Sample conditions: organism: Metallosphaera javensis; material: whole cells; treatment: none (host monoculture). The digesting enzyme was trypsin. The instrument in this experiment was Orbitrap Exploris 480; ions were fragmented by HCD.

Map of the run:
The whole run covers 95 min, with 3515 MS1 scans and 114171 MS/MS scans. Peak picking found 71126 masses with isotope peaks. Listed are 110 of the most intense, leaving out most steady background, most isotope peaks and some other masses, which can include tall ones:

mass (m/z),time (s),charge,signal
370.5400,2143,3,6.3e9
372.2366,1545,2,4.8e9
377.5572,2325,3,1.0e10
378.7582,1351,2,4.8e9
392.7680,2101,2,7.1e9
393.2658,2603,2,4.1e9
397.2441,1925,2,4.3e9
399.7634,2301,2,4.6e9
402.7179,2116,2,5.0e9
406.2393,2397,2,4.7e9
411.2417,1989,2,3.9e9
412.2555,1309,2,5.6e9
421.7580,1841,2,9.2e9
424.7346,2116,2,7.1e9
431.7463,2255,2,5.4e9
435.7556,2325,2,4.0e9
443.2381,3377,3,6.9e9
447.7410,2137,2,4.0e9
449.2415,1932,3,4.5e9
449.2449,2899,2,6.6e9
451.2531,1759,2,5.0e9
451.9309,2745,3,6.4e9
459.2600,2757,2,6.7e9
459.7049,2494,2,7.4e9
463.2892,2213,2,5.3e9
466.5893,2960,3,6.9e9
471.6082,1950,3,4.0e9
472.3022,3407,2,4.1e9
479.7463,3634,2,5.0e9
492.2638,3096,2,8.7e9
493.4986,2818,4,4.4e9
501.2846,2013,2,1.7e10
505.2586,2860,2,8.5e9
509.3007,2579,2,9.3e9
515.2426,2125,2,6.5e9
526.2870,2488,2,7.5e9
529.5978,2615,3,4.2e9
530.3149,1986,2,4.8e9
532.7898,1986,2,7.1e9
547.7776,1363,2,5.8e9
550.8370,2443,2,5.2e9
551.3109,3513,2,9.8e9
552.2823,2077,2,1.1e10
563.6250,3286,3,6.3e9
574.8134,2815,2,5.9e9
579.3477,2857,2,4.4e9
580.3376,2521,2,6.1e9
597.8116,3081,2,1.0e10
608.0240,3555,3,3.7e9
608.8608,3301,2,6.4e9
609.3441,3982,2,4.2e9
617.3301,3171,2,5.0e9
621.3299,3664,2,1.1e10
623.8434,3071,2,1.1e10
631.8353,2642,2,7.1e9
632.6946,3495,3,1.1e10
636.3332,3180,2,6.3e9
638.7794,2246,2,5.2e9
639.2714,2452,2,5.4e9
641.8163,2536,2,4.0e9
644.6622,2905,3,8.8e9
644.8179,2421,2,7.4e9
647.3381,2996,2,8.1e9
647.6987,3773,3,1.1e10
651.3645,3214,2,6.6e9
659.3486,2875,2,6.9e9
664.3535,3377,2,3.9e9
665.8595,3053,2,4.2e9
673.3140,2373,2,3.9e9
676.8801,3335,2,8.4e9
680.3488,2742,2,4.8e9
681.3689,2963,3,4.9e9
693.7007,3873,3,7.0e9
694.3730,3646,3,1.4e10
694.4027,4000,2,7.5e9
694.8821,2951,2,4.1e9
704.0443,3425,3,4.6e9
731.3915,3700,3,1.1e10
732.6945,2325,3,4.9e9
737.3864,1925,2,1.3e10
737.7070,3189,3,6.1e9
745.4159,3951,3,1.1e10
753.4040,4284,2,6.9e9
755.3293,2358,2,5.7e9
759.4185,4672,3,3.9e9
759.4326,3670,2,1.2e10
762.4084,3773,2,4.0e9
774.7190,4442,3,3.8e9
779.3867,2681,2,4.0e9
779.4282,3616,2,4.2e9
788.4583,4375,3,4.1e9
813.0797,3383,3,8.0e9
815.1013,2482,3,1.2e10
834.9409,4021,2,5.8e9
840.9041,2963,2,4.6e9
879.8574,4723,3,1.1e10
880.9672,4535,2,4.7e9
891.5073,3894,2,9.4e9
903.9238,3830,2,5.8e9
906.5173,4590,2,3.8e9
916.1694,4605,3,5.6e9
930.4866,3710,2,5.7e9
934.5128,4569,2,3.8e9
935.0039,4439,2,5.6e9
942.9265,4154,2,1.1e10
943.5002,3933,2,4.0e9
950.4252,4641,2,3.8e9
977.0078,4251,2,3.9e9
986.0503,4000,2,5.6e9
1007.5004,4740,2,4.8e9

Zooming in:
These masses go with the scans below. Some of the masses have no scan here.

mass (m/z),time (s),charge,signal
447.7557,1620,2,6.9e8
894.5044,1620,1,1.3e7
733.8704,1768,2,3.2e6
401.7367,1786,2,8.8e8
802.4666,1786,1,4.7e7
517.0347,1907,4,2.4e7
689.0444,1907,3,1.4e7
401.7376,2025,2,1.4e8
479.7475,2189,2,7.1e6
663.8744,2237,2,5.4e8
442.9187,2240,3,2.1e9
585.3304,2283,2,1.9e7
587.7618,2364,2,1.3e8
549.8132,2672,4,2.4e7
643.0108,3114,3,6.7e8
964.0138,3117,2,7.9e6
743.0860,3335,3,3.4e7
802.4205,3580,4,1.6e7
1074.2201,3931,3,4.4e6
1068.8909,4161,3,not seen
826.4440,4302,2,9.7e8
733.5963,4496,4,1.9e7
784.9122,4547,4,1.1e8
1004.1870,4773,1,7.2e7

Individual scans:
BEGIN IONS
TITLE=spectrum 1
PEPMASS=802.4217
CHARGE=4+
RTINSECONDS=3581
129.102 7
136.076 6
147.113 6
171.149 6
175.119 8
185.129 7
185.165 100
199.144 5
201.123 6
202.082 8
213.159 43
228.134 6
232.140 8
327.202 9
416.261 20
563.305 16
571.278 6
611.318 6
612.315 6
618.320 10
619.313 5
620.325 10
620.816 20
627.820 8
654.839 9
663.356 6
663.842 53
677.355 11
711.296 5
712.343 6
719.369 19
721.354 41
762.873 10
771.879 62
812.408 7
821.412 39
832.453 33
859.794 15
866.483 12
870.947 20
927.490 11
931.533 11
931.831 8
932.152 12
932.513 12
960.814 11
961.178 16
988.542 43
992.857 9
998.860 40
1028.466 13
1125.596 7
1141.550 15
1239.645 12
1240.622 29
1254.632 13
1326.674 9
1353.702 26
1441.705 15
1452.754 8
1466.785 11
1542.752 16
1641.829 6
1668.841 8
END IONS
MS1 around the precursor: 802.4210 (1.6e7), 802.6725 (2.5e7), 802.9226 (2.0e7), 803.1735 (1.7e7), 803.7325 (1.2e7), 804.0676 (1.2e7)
Matches: unidentified

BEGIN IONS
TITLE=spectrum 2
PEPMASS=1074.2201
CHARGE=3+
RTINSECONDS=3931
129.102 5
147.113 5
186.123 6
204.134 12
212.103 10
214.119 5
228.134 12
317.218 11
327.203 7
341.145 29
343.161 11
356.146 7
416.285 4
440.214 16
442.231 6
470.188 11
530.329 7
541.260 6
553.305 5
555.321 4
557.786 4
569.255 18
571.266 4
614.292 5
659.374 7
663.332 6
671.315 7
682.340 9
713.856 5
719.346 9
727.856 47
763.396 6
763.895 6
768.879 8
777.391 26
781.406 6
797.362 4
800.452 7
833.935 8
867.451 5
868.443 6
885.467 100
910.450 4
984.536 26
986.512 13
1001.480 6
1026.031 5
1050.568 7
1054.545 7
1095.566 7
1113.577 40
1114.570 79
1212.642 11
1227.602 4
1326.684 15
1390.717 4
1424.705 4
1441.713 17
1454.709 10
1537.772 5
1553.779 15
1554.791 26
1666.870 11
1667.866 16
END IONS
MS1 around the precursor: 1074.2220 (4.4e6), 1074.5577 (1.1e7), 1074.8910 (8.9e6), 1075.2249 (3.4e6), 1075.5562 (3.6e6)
Matches:
1. INVM(+15.99)GLRGEQPNEVILDNVEVPEENVLGK (prob. 99%)
Explained peaks: 147.11 is y1+ +K, 204.13 is y2+ +G, 317.22 is y3+ +L, 416.29 is y4+ +V, 530.33 is y5+ +N, 659.37 is y6+ +E, 885.47 is y8+ +PE, 984.54 is y9+ +V, 1113.58 is y10+ +E, 1212.64 is y11+ +V, 1326.68 is y12+ +N, 1441.71 is y13+ +D, 1554.79 is y14+ +L, 1667.87 is y15+ +I, 228.13 is b2+ +IN, 327.20 is b3+ +V, 800.45 is b7+, 986.51 is b9+ +GE, 1114.57 is b10+ +Q, 557.79 is b10++, 663.33 is b12++ +PN, 1454.71 is b13+ +E, 727.86 is b13++, 1553.78 is b14+ +V, 777.39 is b14++, 1666.87 is b15+ +I, 833.94 is b15++, 1054.55 is b19++, 1537.77 is b28++, 129.10 is y1-H2O+, 186.12 is y2-H2O+, 867.45 is y8-H2O+, 868.44 is y8-NH3+, 1095.57 is y10-H2O+, 1424.71 is y13-NH3+, 1050.57 is b10-CH4SO+, 719.35 is b13-NH3++, 768.88 is b14-NH3++, 212.10 is internal PN, 214.12 is internal NV, 341.15 is internal PNE, 343.16 is internal NEV, 356.15 is internal PEE, 440.21 is internal PNEV, 442.23 is internal LDNV, 470.19 is internal PEEN, 569.26 is internal PEENV, 682.34 is internal PEENVL

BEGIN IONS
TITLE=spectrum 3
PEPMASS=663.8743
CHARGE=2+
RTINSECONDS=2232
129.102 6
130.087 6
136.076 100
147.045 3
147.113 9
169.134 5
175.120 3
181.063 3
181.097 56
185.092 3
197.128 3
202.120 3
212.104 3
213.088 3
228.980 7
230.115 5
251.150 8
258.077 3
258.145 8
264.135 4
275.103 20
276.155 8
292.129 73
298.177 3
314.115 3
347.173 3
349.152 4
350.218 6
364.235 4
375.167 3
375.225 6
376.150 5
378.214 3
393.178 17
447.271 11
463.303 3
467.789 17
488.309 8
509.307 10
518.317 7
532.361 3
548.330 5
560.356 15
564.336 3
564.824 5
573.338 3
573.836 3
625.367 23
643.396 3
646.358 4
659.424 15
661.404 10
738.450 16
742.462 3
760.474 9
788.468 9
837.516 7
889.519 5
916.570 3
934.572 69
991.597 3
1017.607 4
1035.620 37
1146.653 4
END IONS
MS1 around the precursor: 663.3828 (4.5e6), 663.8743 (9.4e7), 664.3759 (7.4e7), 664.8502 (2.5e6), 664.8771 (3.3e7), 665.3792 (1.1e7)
Matches:
1. YQTPVIHLVEK (prob. 99%)
Explained peaks: 147.11 is y1+ +K, 276.16 is y2+ +E, 375.23 is y3+ +V, 488.31 is y4+ +L, 625.37 is y5+ +H, 738.45 is y6+ +I, 837.52 is y7+ +V, 934.57 is y8+ +P, 467.79 is y8++, 1035.62 is y9+ +T, 518.32 is y9++, 292.13 is b2+ +YQ, 393.18 is b3+ +T, 129.10 is y1-H2O+, 130.09 is y1-NH3+, 258.15 is y2-H2O+, 916.57 is y8-H2O+, 1017.61 is y9-H2O+, 509.31 is y9-H2O++, 1146.65 is y10-NH3+, 573.34 is y10-H2O++, 573.84 is y10-NH3++, 275.10 is b2-NH3+, 375.17 is b3-H2O+, 376.15 is b3-NH3+, 264.14 is a2+, 169.13 is internal PV-CO, 197.13 is internal PV, 202.12 is internal QT-CO, 212.10 is internal QT-H2O, 230.12 is internal QT, 251.15 is internal IH, 298.18 is internal TPV, 350.22 is internal VIH, 364.24 is internal IHL, 447.27 is internal PVIH, 463.30 is internal VIHL, 560.36 is internal PVIHL, 659.42 is internal PVIHLV, 136.08 is immonium Y

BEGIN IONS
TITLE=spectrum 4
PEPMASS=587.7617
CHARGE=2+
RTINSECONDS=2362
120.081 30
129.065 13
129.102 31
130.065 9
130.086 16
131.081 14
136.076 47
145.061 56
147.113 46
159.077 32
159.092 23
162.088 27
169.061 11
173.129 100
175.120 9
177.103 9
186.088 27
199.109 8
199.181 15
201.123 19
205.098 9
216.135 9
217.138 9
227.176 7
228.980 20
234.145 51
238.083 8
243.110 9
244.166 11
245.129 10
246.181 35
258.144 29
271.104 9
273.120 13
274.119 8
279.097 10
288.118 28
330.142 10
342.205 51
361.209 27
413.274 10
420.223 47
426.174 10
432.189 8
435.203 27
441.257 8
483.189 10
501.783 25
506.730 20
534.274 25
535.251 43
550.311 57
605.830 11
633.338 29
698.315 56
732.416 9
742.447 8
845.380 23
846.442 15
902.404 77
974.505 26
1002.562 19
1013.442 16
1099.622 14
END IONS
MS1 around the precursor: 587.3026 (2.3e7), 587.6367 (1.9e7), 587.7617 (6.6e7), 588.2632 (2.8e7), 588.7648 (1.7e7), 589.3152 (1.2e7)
Matches:
1. SGQGFYDWSK (prob. 99%)
Explained peaks: 147.11 is y1+ +K, 234.15 is y2+ +S, 420.22 is y3+ +W, 535.25 is y4+ +D, 698.32 is y5+ +Y, 845.38 is y6+ +F, 902.40 is y7+ +G, 145.06 is b2+ +SG, 273.12 is b3+ +Q, 330.14 is b4+ +G, 129.10 is y1-H2O+, 130.09 is y1-NH3+, 216.14 is y2-H2O+, 1013.44 is y8-NH3+, 506.73 is y8-H2O++, 243.11 is internal GQG, 483.19 is internal GFYD, 120.08 is immonium F, 136.08 is immonium Y, 159.09 is immonium W

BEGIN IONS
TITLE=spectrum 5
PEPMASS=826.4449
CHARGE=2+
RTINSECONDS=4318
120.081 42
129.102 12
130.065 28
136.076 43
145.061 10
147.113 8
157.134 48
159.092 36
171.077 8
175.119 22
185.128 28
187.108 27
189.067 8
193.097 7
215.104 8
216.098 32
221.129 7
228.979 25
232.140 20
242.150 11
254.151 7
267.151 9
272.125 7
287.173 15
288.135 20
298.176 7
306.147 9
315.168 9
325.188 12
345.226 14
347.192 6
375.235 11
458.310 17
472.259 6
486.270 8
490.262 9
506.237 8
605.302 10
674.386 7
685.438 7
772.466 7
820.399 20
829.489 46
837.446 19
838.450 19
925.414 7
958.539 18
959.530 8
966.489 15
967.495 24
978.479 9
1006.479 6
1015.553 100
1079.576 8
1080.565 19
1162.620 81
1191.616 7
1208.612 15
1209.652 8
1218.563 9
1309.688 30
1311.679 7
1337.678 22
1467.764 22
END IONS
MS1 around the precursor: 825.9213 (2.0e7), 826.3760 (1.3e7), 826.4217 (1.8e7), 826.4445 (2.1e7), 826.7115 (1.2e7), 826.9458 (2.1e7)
Matches:
1. AIGTFFGEGSNILLGR (prob. 99%)
Explained peaks: 175.12 is y1+ +R, 232.14 is y2+ +G, 345.23 is y3+ +L, 458.31 is y4+ +L, 685.44 is y6+ +NI, 772.47 is y7+ +S, 829.49 is y8+ +G, 958.54 is y9+ +E, 1015.55 is y10+ +G, 1162.62 is y11+ +F, 1309.69 is y12+ +F, 1467.76 is y14+ +GT, 185.13 is b2+ +AI, 242.15 is b3+ +G, 490.26 is b5+ +TF, 325.19 is b4-H2O+, 472.26 is b5-H2O+, 157.13 is a2+, 145.06 is internal GS, 288.14 is internal GTF-H2O, 306.15 is internal GTF, 315.17 is internal SNI, 120.08 is immonium F

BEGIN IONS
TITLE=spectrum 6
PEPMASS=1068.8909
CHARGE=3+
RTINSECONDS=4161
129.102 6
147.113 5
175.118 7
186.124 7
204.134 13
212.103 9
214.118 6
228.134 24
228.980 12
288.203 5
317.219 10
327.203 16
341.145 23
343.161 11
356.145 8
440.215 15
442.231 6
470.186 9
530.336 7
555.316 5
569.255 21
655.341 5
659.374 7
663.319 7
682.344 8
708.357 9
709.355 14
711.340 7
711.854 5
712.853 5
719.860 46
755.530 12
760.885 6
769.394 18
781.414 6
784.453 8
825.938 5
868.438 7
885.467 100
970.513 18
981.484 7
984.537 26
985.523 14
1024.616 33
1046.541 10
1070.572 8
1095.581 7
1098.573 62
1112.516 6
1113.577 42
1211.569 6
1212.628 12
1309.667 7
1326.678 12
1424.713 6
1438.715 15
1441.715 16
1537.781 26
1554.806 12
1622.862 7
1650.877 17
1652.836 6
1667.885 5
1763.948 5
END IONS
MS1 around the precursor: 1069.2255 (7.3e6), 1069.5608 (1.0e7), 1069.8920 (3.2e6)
Against scan 2, this peptide measures about 15.99 Da lighter. Recurring here: scan 2's y6+, y8+, y9+, y10+, y12+, y13+, y14+ and y15+. Shifted by that mass, divided by the ion's charge: scan 2's b7+ to 784.45, b9+ to 970.51, b10+ to 1098.57, b12++ to 655.34, b13+ to 1438.72.
Matches:
1. INVMGLRGEQPNEVILDNVEVPEENVLGK (prob. 99%)
Explained peaks: 147.11 is y1+ +K, 204.13 is y2+ +G, 317.22 is y3+ +L, 530.34 is y5+ +NV, 659.37 is y6+ +E, 885.47 is y8+ +PE, 984.54 is y9+ +V, 1113.58 is y10+ +E, 1326.68 is y12+ +NV, 1441.72 is y13+ +D, 1554.81 is y14+ +L, 1667.89 is y15+ +I, 228.13 is b2+ +IN, 327.20 is b3+ +V, 784.45 is b7+, 970.51 is b9+ +GE, 1098.57 is b10+ +Q, 1309.67 is b12+ +PN, 655.34 is b12++, 1438.72 is b13+ +E, 719.86 is b13++, 1537.78 is b14+ +V, 769.39 is b14++, 1650.88 is b15+ +I, 825.94 is b15++, 1763.95 is b16+ +L, 1046.54 is b19++ +DNV, 129.10 is y1-H2O+, 186.12 is y2-H2O+, 868.44 is y8-NH3+, 1095.58 is y10-H2O+, 712.85 is y13-NH3++, 711.34 is b13-NH3++, 760.89 is b14-NH3++, 1070.57 is a10+, 1622.86 is a15+, 212.10 is internal PN, 214.12 is internal NV, 341.15 is internal PNE, 343.16 is internal NEV, 356.15 is internal PEE, 440.22 is internal PNEV, 442.23 is internal LDNV, 470.19 is internal PEEN, 569.26 is internal PEENV, 682.34 is internal PEENVL

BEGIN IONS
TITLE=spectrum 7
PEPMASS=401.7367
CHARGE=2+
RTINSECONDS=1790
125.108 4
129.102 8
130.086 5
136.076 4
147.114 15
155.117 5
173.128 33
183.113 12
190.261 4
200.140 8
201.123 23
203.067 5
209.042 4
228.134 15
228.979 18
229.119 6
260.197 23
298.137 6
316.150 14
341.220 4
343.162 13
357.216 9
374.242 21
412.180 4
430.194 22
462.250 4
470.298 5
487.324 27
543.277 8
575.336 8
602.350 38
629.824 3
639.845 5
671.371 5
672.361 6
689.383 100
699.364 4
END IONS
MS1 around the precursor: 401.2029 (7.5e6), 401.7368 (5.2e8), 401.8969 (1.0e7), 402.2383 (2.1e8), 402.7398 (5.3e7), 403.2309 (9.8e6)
Matches:
1. LSDLNLK (prob. 95%)
Explained peaks: 147.11 is y1+ +K, 260.20 is y2+ +L, 374.24 is y3+ +N, 487.32 is y4+ +L, 602.35 is y5+ +D, 689.38 is y6+ +S, 201.12 is b2+ +LS, 316.15 is b3+ +D, 543.28 is b5+ +LN, 129.10 is y1-H2O+, 130.09 is y1-NH3+, 357.22 is y3-NH3+, 470.30 is y4-NH3+, 671.37 is y6-H2O+, 672.36 is y6-NH3+, 183.11 is b2-H2O+, 298.14 is b3-H2O+, 173.13 is a2+, 200.14 is internal LN-CO, 203.07 is internal SD, 228.13 is internal LN, 229.12 is internal DL, 341.22 is internal LNL, 343.16 is internal DLN, 430.19 is internal SDLN

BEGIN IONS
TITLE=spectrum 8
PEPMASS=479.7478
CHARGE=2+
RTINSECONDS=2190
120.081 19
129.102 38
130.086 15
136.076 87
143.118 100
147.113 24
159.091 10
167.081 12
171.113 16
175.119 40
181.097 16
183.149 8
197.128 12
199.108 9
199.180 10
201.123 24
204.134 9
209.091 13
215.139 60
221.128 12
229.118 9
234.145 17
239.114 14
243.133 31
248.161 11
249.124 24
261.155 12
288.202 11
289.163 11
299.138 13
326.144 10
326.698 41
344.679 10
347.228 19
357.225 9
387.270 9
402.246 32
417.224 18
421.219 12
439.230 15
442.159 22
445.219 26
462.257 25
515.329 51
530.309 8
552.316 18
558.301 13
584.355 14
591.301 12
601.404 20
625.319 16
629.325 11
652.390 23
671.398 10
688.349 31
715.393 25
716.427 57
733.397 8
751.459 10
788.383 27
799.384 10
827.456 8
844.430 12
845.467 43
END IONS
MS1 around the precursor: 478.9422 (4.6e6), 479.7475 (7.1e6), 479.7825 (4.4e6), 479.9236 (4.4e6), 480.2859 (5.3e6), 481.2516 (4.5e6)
Matches:
1. GIYYDLSK (prob. 95%)
Explained peaks: 147.11 is y1+ +K, 234.15 is y2+ +S, 347.23 is y3+ +L, 462.26 is y4+ +D, 625.32 is y5+ +Y, 788.38 is y6+ +Y, 171.11 is b2+ +GI, 129.10 is y1-H2O+, 130.09 is y1-NH3+, 143.12 is a2+, 442.16 is internal YYD, 136.08 is immonium Y
Probable co-eluting peptide: IEDTILVR (2+), giving 175.12 is y1+, 243.13 is b2+, 387.27 is y3+, 601.40 is y5+, 716.43 is y6+, 845.47 is y7+

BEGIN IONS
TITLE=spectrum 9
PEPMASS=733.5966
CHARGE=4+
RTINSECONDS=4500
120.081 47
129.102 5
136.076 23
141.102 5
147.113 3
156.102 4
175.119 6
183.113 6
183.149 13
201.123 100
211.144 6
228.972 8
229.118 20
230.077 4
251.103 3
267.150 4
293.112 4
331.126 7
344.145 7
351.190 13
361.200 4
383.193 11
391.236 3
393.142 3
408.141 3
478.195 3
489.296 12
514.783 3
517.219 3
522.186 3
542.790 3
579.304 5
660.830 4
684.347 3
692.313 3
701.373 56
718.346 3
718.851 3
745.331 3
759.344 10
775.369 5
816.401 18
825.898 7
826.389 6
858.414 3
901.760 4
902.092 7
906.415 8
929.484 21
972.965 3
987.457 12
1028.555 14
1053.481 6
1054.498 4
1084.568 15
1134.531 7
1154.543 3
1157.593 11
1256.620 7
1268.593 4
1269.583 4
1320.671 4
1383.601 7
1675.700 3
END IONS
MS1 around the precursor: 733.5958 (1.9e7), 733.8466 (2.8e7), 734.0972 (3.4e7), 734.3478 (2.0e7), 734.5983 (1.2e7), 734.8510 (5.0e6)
Matches: no reliable match

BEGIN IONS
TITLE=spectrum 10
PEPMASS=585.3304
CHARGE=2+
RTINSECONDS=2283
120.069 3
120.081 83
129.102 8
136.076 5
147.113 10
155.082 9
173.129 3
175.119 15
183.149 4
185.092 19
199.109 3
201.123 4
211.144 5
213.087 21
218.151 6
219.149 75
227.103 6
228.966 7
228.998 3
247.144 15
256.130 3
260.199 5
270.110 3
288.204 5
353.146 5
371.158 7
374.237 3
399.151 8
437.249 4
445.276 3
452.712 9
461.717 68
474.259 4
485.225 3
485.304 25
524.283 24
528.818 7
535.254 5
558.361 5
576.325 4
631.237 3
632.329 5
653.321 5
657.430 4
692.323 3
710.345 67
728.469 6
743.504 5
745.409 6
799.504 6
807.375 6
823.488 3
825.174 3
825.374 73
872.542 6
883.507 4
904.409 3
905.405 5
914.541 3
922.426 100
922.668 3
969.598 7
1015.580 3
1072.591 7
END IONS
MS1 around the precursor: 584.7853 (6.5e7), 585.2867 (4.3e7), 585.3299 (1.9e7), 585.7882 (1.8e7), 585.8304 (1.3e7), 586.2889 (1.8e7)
Matches:
1. PGTDAAVLAGVAK (prob. 90%)
Explained peaks: 147.11 is y1+ +K, 218.15 is y2+ +A, 374.24 is y4+ +GV, 445.28 is y5+ +A, 558.36 is y6+ +L, 657.43 is y7+ +V, 728.47 is y8+ +A, 799.50 is y9+ +A, 914.54 is y10+ +D, 1015.58 is y11+ +T, 1072.59 is y12+ +G, 155.08 is b2+ +PG, 256.13 is b3+ +T, 371.16 is b4+ +D, 129.10 is y1-H2O+, 201.12 is y2-NH3+, 353.15 is b4-H2O+, 576.33 is precursor-H2O++

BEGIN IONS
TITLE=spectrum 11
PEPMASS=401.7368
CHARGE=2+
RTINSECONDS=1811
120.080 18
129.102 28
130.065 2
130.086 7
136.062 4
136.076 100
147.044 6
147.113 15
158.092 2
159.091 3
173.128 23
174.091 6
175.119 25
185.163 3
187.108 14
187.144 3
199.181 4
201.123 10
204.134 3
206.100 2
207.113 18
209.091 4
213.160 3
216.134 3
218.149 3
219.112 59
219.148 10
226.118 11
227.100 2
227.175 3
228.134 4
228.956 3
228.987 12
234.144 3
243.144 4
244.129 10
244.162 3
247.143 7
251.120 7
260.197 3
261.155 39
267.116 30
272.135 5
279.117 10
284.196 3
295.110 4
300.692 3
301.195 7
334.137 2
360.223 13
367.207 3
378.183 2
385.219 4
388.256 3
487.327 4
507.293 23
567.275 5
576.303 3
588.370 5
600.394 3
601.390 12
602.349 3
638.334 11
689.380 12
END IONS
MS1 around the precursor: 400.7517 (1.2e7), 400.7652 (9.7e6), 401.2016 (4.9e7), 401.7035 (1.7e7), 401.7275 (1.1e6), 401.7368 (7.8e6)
The same precursor as scan 7 and at about the same time. The peaks in common include that scan's b2+, y1+, y2+, y4+, y5+ and y6+.
Matches:
1. LSDLNLK (prob. 70%)
2. something else (prob. 30%)
Explained peaks: 147.11 is y1+ +K, 260.20 is y2+ +L, 487.33 is y4+ +LN, 244.16 is y4++, 602.35 is y5+ +D, 689.38 is y6+ +S, 201.12 is b2+ +LS, 129.10 is y1-H2O+, 130.09 is y1-NH3+, 173.13 is a2+

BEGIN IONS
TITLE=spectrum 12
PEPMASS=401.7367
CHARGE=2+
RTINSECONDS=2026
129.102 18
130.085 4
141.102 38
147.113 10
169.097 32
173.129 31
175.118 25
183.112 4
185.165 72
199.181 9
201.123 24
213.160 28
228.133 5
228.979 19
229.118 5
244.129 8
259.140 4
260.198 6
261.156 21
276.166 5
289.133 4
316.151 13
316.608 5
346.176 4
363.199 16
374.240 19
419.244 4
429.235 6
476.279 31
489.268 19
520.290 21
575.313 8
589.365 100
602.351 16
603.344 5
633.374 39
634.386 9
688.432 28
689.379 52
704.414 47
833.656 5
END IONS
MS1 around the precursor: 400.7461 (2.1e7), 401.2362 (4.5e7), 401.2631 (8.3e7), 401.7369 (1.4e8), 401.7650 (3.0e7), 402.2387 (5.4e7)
The same precursor as scan 7, but 4 min later. Recurring here: that scan's b2+, b3+, y1+, y2+, y3+, y5+ and y6+.
Matches:
1. LSDLNLK (prob. 90%)
Explained peaks: 147.11 is y1+ +K, 260.20 is y2+ +L, 374.24 is y3+ +N, 602.35 is y5+ +DL, 689.38 is y6+ +S, 201.12 is b2+ +LS, 316.15 is b3+ +D, 429.24 is b4+ +L, 129.10 is y1-H2O+, 130.09 is y1-NH3+, 183.11 is b2-H2O+, 173.13 is a2+

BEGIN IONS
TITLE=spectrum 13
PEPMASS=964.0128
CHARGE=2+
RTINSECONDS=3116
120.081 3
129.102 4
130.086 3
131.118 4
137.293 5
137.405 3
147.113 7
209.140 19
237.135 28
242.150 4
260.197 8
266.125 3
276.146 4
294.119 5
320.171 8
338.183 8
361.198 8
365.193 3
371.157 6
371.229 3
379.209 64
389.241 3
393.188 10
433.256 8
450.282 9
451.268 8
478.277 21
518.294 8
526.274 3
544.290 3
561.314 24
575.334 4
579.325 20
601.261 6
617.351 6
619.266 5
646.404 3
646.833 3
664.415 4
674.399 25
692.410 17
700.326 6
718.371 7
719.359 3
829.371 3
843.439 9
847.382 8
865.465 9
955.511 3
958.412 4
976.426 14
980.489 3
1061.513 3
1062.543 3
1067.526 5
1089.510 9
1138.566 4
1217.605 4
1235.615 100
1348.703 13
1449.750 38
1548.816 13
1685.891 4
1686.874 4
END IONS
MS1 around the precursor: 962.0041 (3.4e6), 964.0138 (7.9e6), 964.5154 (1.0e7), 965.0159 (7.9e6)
Matches:
1. LQHVTIPASDFTVEEIK (prob. 99%)
Explained peaks: 147.11 is y1+ +K, 260.20 is y2+ +I, 389.24 is y3+ +E, 617.35 is y5+ +VE, 865.47 is y7+ +FT, 980.49 is y8+ +D, 1067.53 is y9+ +S, 1138.57 is y10+ +A, 1235.62 is y11+ +P, 1348.70 is y12+ +I, 1449.75 is y13+ +T, 1548.82 is y14+ +V, 843.44 is y15++ +H, 242.15 is b2+ +LQ, 379.21 is b3+ +H, 478.28 is b4+ +V, 579.33 is b5+ +T, 692.41 is b6+ +I, 129.10 is y1-H2O+, 130.09 is y1-NH3+, 371.23 is y3-H2O+, 1217.61 is y11-H2O+, 361.20 is b3-H2O+, 561.31 is b5-H2O+, 674.40 is b6-H2O+, 646.83 is b12-H2O++, 450.28 is a4+, 664.42 is a6+, 209.14 is internal HV-CO, 237.14 is internal HV, 266.13 is internal QH, 320.17 is internal HVT-H2O, 338.18 is internal HVT, 365.19 is internal QHV, 371.16 is internal PASD, 451.27 is internal HVTI, 120.08 is immonium F

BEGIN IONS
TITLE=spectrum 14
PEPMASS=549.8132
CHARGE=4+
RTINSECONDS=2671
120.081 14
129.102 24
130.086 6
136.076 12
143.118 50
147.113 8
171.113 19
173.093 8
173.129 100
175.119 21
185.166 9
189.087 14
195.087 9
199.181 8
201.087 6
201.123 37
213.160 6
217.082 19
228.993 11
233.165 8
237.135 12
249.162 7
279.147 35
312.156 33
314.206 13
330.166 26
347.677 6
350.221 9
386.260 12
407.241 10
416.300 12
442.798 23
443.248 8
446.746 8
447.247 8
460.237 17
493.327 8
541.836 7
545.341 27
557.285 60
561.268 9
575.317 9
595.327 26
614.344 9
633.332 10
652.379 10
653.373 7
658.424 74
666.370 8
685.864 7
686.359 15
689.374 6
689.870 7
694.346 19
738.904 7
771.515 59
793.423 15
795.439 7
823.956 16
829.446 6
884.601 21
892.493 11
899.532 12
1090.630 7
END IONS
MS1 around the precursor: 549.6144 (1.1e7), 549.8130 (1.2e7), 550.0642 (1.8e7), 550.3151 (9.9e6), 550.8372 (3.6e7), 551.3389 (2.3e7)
Matches:
1. SILVHGLVLDKEVVHPGMPR (prob. 99%)
Explained peaks: 175.12 is y1+ +R, 460.24 is y4+ +GMP, 557.29 is y5+ +P, 279.15 is y5++, 694.35 is y6+ +H, 347.68 is y6++, 793.42 is y7+ +V, 892.49 is y8+ +V, 446.75 is y8++, 575.32 is y10++ +KE, 689.37 is y12++ +LD, 738.90 is y13++ +V, 795.44 is y14++ +L, 823.96 is y15++ +G, 595.33 is y16+++ +H, 201.12 is b2+ +SI, 314.21 is b3+ +L, 173.13 is a2+, 350.22 is internal LVH, 407.24 is internal LVHG, 447.25 is y8++ iso1, 689.87 is y12++ iso1

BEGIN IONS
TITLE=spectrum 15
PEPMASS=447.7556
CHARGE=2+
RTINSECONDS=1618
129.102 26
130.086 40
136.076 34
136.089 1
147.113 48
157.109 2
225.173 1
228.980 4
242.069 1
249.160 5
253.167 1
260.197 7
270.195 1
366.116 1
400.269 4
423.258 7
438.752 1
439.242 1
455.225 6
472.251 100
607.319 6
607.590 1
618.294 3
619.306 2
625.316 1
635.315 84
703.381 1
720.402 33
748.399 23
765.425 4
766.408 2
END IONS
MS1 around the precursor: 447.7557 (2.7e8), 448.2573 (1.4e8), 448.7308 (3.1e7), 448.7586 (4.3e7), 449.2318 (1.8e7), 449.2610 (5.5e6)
Matches:
1. RLSDYIK (prob. 95%)
Explained peaks: 147.11 is y1+ +K, 260.20 is y2+ +I, 423.26 is y3+ +Y, 625.32 is y5+ +SD, 270.20 is b2+ +RL, 472.25 is b4+ +SD, 635.32 is b5+ +Y, 748.40 is b6+ +I, 129.10 is y1-H2O+, 130.09 is y1-NH3+, 253.17 is b2-NH3+, 455.23 is b4-NH3+, 618.29 is b5-NH3+, 607.32 is a5+, 720.40 is a6+, 438.75 is precursor-H2O++, 439.24 is precursor-NH3++, 136.08 is immonium Y

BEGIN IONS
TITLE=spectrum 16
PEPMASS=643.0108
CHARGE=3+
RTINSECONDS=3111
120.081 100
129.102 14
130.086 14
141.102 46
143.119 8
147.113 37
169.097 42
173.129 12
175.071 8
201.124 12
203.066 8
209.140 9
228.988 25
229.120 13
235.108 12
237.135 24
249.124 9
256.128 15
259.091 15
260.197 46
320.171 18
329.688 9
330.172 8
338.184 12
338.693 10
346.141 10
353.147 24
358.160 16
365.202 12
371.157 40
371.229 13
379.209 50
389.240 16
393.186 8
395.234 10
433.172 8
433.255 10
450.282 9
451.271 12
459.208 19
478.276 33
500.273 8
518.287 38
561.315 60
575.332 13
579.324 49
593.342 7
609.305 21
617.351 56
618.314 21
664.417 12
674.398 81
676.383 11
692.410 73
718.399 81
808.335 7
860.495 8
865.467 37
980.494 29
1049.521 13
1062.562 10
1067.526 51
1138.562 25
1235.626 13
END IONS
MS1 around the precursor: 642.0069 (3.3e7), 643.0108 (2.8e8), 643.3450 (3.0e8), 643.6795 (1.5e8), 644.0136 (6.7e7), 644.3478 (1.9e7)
The same neutral mass as scan 13, at another charge and at about the same time. Recurring here: that scan's y2+, y3+, y5+, y7+, y8+, y9+, y10+ and y11+.
Matches:
1. LQHVTIPASDFTVEEIK (prob. 99%)
Explained peaks: 147.11 is y1+ +K, 260.20 is y2+ +I, 389.24 is y3+ +E, 518.29 is y4+ +E, 617.35 is y5+ +V, 718.40 is y6+ +T, 865.47 is y7+ +F, 980.49 is y8+ +D, 1067.53 is y9+ +S, 1138.56 is y10+ +A, 1235.63 is y11+ +P, 618.31 is y11++, 379.21 is b3+ +LQH, 478.28 is b4+ +V, 579.32 is b5+ +T, 692.41 is b6+ +I, 395.23 is b7++ +P, 860.50 is b8+ +A, 1062.56 is b10+ +SD, 129.10 is y1-H2O+, 130.09 is y1-NH3+, 371.23 is y3-H2O+, 500.27 is y4-H2O+, 1049.52 is y9-H2O+, 609.31 is y11-H2O++, 561.32 is b5-H2O+, 674.40 is b6-H2O+, 450.28 is a4+, 664.42 is a6+, 141.10 is internal PA-CO, 169.10 is internal PA, 173.13 is internal VT-CO, 175.07 is internal SD-CO, 201.12 is internal VT, 203.07 is internal SD, 209.14 is internal HV-CO, 229.12 is internal VE, 237.14 is internal HV, 249.12 is internal FT, 256.13 is internal PAS, 259.09 is internal EE, 320.17 is internal HVT-H2O, 338.18 is internal HVT, 358.16 is internal VEE, 371.16 is internal PASD, 459.21 is internal TVEE, 120.08 is immonium F

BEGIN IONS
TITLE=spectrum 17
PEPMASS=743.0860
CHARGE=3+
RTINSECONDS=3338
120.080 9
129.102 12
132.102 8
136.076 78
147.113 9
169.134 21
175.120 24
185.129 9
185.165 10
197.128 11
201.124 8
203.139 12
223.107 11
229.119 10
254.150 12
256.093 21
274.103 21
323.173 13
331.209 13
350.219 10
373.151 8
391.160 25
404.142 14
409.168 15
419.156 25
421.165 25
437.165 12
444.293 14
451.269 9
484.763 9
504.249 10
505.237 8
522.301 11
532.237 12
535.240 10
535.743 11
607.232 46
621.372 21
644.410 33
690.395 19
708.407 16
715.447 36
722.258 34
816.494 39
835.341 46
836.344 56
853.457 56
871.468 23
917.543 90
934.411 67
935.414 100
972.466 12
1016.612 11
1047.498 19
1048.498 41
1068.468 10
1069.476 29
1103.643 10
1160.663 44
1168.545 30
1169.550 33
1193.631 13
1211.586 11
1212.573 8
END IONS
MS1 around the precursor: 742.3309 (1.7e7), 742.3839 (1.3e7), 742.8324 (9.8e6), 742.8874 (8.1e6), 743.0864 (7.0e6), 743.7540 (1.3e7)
Matches:
1. VIHTAVSYPVGSITTASIVGVR (prob. 98%)
Explained peaks: 175.12 is y1+ +R, 331.21 is y3+ +GV, 1016.61 is y10+, 1103.64 is y11+ +S, 1160.66 is y12+ +G, 350.22 is b3+ +VIH, 451.27 is b4+ +T, 522.30 is b5+ +A, 621.37 is b6+ +V, 708.41 is b7+ +S, 871.47 is b8+ +Y, 484.76 is b9++ +P, 690.40 is b7-H2O+, 853.46 is b8-H2O+, 1193.63 is b12-H2O+, 185.17 is a2+, 254.15 is internal PVG, 136.08 is immonium Y

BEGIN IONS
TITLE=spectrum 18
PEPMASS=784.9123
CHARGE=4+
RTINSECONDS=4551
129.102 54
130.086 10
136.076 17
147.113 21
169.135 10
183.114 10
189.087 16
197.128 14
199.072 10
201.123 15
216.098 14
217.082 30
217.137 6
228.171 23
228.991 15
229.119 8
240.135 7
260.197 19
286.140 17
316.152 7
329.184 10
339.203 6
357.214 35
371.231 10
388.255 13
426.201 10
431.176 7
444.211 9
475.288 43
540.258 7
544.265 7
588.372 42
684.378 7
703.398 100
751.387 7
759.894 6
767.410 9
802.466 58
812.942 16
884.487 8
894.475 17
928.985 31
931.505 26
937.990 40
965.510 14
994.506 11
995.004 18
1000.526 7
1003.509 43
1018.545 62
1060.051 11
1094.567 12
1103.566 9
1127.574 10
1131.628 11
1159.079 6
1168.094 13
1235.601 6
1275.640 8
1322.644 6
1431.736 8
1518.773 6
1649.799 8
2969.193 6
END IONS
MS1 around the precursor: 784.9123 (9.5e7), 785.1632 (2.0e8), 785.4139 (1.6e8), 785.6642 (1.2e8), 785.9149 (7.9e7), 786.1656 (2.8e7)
Matches:
1. VKEPVMTVQDLDRLYSMLSEVDLSQIK (prob. 99%)
Explained peaks: 147.11 is y1+ +K, 260.20 is y2+ +I, 388.26 is y3+ +Q, 475.29 is y4+ +S, 588.37 is y5+ +L, 703.40 is y6+ +D, 802.47 is y7+ +V, 931.51 is y8+ +E, 1018.55 is y9+ +S, 1131.63 is y10+ +L, 228.17 is b2+ +VK, 357.21 is b3+ +E, 684.38 is b6+ +PVM, 884.49 is b8+ +TV, 1127.57 is b10+ +QD, 812.94 is b14++, 894.48 is b15++ +Y, 937.99 is b16++ +S, 1003.51 is b17++ +M, 1060.05 is b18++ +L, 1103.57 is b19++ +S, 1168.09 is b20++ +E, 129.10 is y1-H2O+, 130.09 is y1-NH3+, 371.23 is y3-NH3+, 1000.53 is y9-H2O+, 339.20 is b3-H2O+, 767.41 is b7-H2O+, 928.99 is b16-H2O++, 994.51 is b17-H2O++, 995.00 is b17-NH3++, 1094.57 is b19-H2O++, 1159.08 is b20-H2O++, 169.14 is internal PV-CO, 183.11 is internal TV-H2O, 189.09 is internal SE-CO, 197.13 is internal PV, 199.07 is internal SE-H2O, 201.12 is internal TV, 216.10 is internal SQ, 217.08 is internal SE, 229.12 is internal DL, 316.15 is internal SEV, 329.18 is internal TVQ, 431.18 is internal SEVD, 444.21 is internal TVQD, 136.08 is immonium Y

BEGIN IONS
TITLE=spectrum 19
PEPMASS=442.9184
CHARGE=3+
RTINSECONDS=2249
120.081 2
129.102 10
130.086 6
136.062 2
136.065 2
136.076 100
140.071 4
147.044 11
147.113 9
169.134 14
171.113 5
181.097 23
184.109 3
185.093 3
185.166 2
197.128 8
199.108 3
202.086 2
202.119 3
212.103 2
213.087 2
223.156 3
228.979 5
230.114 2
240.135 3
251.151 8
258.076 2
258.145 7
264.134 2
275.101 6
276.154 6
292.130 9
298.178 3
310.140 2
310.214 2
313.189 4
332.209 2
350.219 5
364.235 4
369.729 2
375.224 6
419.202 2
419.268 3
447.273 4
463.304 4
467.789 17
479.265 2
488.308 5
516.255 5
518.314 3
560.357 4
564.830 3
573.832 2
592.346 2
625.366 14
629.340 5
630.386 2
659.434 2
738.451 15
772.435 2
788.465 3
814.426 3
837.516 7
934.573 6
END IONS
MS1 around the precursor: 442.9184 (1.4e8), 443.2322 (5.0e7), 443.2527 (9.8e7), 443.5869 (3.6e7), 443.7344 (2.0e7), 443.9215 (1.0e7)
Same neutral mass as scan 3, in a different charge state and at about the same time. Shared peaks include scan 3's y3+, y4+, y5+, y6+, y7+, y8+, y8++ and y9++.
Matches:
1. YQTPVIHLVEK (prob. 99%)
Explained peaks: 147.11 is y1+ +K, 276.15 is y2+ +E, 375.22 is y3+ +V, 488.31 is y4+ +L, 625.37 is y5+ +H, 313.19 is y5++, 738.45 is y6+ +I, 369.73 is y6++, 837.52 is y7+ +V, 419.27 is y7++, 934.57 is y8+ +P, 467.79 is y8++, 518.31 is y9++ +T, 292.13 is b2+ +YQ, 129.10 is y1-H2O+, 130.09 is y1-NH3+, 258.15 is y2-H2O+, 573.83 is y10-NH3++, 275.10 is b2-NH3+, 264.13 is a2+, 169.13 is internal PV-CO, 171.11 is internal TP-CO, 181.10 is internal TP-H2O, 197.13 is internal PV, 199.11 is internal TP, 202.12 is internal QT-CO, 212.10 is internal QT-H2O, 223.16 is internal IH-CO, 230.11 is internal QT, 251.15 is internal IH, 298.18 is internal TPV, 310.21 is internal PVI, 350.22 is internal VIH, 364.24 is internal IHL, 447.27 is internal PVIH, 463.30 is internal VIHL, 479.27 is internal HLVE, 560.36 is internal PVIHL, 136.08 is immonium Y

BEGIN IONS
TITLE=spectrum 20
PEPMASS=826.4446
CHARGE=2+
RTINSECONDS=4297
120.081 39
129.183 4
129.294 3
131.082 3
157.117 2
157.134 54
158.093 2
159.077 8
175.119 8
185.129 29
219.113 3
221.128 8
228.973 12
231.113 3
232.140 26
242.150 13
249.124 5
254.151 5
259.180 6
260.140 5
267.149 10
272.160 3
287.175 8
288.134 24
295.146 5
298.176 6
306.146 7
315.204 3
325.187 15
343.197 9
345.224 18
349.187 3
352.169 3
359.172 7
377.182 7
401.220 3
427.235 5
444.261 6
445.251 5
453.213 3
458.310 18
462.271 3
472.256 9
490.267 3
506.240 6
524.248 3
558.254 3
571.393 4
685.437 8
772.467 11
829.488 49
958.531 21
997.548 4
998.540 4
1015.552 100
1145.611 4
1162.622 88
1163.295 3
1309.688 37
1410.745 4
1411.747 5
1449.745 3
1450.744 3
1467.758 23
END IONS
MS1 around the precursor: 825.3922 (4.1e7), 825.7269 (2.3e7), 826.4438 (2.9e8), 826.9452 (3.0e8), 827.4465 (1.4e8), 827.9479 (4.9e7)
Same precursor as scan 5 and at about the same time. Recurring here: scan 5's y6+, y7+, y8+, y9+, y10+, y11+, y12+ and y14+.
Matches:
1. AIGTFFGEGSNILLGR (prob. 99%)
Explained peaks: 175.12 is y1+ +R, 232.14 is y2+ +G, 345.22 is y3+ +L, 458.31 is y4+ +L, 571.39 is y5+ +I, 685.44 is y6+ +N, 772.47 is y7+ +S, 829.49 is y8+ +G, 958.53 is y9+ +E, 1015.55 is y10+ +G, 1162.62 is y11+ +F, 1309.69 is y12+ +F, 1410.75 is y13+ +T, 1467.76 is y14+ +G, 185.13 is b2+ +AI, 242.15 is b3+ +G, 343.20 is b4+ +T, 490.27 is b5+ +F, 158.09 is y1-NH3+, 997.55 is y10-H2O+, 1449.75 is y14-H2O+, 1450.74 is y14-NH3+, 325.19 is b4-H2O+, 472.26 is b5-H2O+, 157.13 is a2+, 315.20 is a4+, 462.27 is a5+, 131.08 is internal GT-CO, 159.08 is internal GT, 221.13 is internal TF-CO, 231.11 is internal TF-H2O, 249.12 is internal TF, 254.15 is internal IGT-H2O, 267.15 is internal FF-CO, 272.16 is internal IGT, 288.13 is internal GTF-H2O, 295.15 is internal FF, 306.15 is internal GTF, 453.21 is internal GTFF, 120.08 is immonium F, 1411.75 is y13+ iso1

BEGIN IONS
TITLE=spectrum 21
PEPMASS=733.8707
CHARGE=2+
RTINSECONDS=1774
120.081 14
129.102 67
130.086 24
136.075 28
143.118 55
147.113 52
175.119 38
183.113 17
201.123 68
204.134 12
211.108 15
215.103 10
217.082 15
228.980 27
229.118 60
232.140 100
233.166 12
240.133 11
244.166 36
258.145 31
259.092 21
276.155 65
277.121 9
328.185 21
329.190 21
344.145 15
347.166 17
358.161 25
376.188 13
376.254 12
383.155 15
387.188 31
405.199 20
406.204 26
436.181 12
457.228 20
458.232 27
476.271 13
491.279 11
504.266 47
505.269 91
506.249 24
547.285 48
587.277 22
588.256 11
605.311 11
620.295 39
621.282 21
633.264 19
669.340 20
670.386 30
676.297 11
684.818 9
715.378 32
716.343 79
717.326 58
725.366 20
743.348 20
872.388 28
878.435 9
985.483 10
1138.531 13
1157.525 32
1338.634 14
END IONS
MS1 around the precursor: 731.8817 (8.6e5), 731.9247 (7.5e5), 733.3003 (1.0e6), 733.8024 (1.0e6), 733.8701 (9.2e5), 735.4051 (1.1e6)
Matches: no reliable match

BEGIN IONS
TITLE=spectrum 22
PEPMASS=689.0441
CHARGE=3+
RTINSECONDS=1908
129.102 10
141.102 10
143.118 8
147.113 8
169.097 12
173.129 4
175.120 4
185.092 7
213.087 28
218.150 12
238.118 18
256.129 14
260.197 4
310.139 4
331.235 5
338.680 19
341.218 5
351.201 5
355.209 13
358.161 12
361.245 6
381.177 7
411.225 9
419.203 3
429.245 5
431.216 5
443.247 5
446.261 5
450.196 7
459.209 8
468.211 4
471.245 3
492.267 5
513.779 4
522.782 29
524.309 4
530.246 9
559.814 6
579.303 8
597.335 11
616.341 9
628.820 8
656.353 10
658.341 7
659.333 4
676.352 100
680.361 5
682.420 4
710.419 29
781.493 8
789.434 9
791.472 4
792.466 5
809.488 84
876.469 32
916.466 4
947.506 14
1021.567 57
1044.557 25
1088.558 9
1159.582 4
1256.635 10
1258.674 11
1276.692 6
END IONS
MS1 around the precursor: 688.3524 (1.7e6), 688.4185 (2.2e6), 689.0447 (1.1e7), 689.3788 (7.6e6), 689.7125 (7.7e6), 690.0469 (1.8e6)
Matches:
1. KGPINSLVPDPASIPSHHAK (prob. 99%)
Explained peaks: 147.11 is y1+ +K, 218.15 is y2+ +A, 355.21 is y3+ +H, 492.27 is y4+ +H, 579.30 is y5+ +S, 676.35 is y6+ +P, 338.68 is y6++, 789.43 is y7+ +I, 876.47 is y8+ +S, 947.51 is y9+ +A, 1044.56 is y10+ +P, 522.78 is y10++, 1159.58 is y11+ +D, 1256.64 is y12+ +P, 628.82 is y12++, 597.34 is b6+, 710.42 is b7+ +L, 809.49 is b8+ +V, 1021.57 is b10+ +PD, 559.81 is b11++ +P, 1276.69 is b13+ +AS, 129.10 is y1-H2O+, 658.34 is y6-H2O+, 513.78 is y10-H2O++, 169.10 is b2-NH3+, 791.47 is b8-H2O+, 792.47 is b8-NH3+, 1258.67 is b13-H2O+, 682.42 is a7+, 781.49 is a8+, 185.09 is internal PS, 213.09 is internal PD, 238.12 is internal PAS-H2O, 256.13 is internal PAS, 310.14 is internal PDP, 381.18 is internal PDPA, 459.21 is internal PSHH, 468.21 is internal PDPAS, 530.25 is internal PSHHA

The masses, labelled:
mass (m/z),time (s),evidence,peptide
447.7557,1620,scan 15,RLSDYIK
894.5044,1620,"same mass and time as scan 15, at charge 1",RLSDYIK
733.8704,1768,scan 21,unknown
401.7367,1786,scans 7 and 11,LSDLNLK
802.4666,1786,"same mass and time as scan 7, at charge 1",LSDLNLK
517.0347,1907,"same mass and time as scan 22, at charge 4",KGPINSLVPDPASIPSHHAK
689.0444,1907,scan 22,KGPINSLVPDPASIPSHHAK
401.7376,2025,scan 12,LSDLNLK
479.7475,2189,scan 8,GIYYDLSK
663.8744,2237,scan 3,YQTPVIHLVEK
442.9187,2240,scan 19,YQTPVIHLVEK
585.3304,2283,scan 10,PGTDAAVLAGVAK
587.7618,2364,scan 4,SGQGFYDWSK
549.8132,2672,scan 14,SILVHGLVLDKEVVHPGMPR
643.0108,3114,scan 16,LQHVTIPASDFTVEEIK
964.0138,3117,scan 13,LQHVTIPASDFTVEEIK
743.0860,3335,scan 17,VIHTAVSYPVGSITTASIVGVR
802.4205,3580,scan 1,unknown
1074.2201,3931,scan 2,INVM(+15.99)GLRGEQPNEVILDNVEVPEENVLGK
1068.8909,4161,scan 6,INVMGLRGEQPNEVILDNVEVPEENVLGK
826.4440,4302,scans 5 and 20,AIGTFFGEGSNILLGR
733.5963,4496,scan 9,unknown
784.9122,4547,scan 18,VKEPVMTVQDLDRLYSMLSEVDLSQIK
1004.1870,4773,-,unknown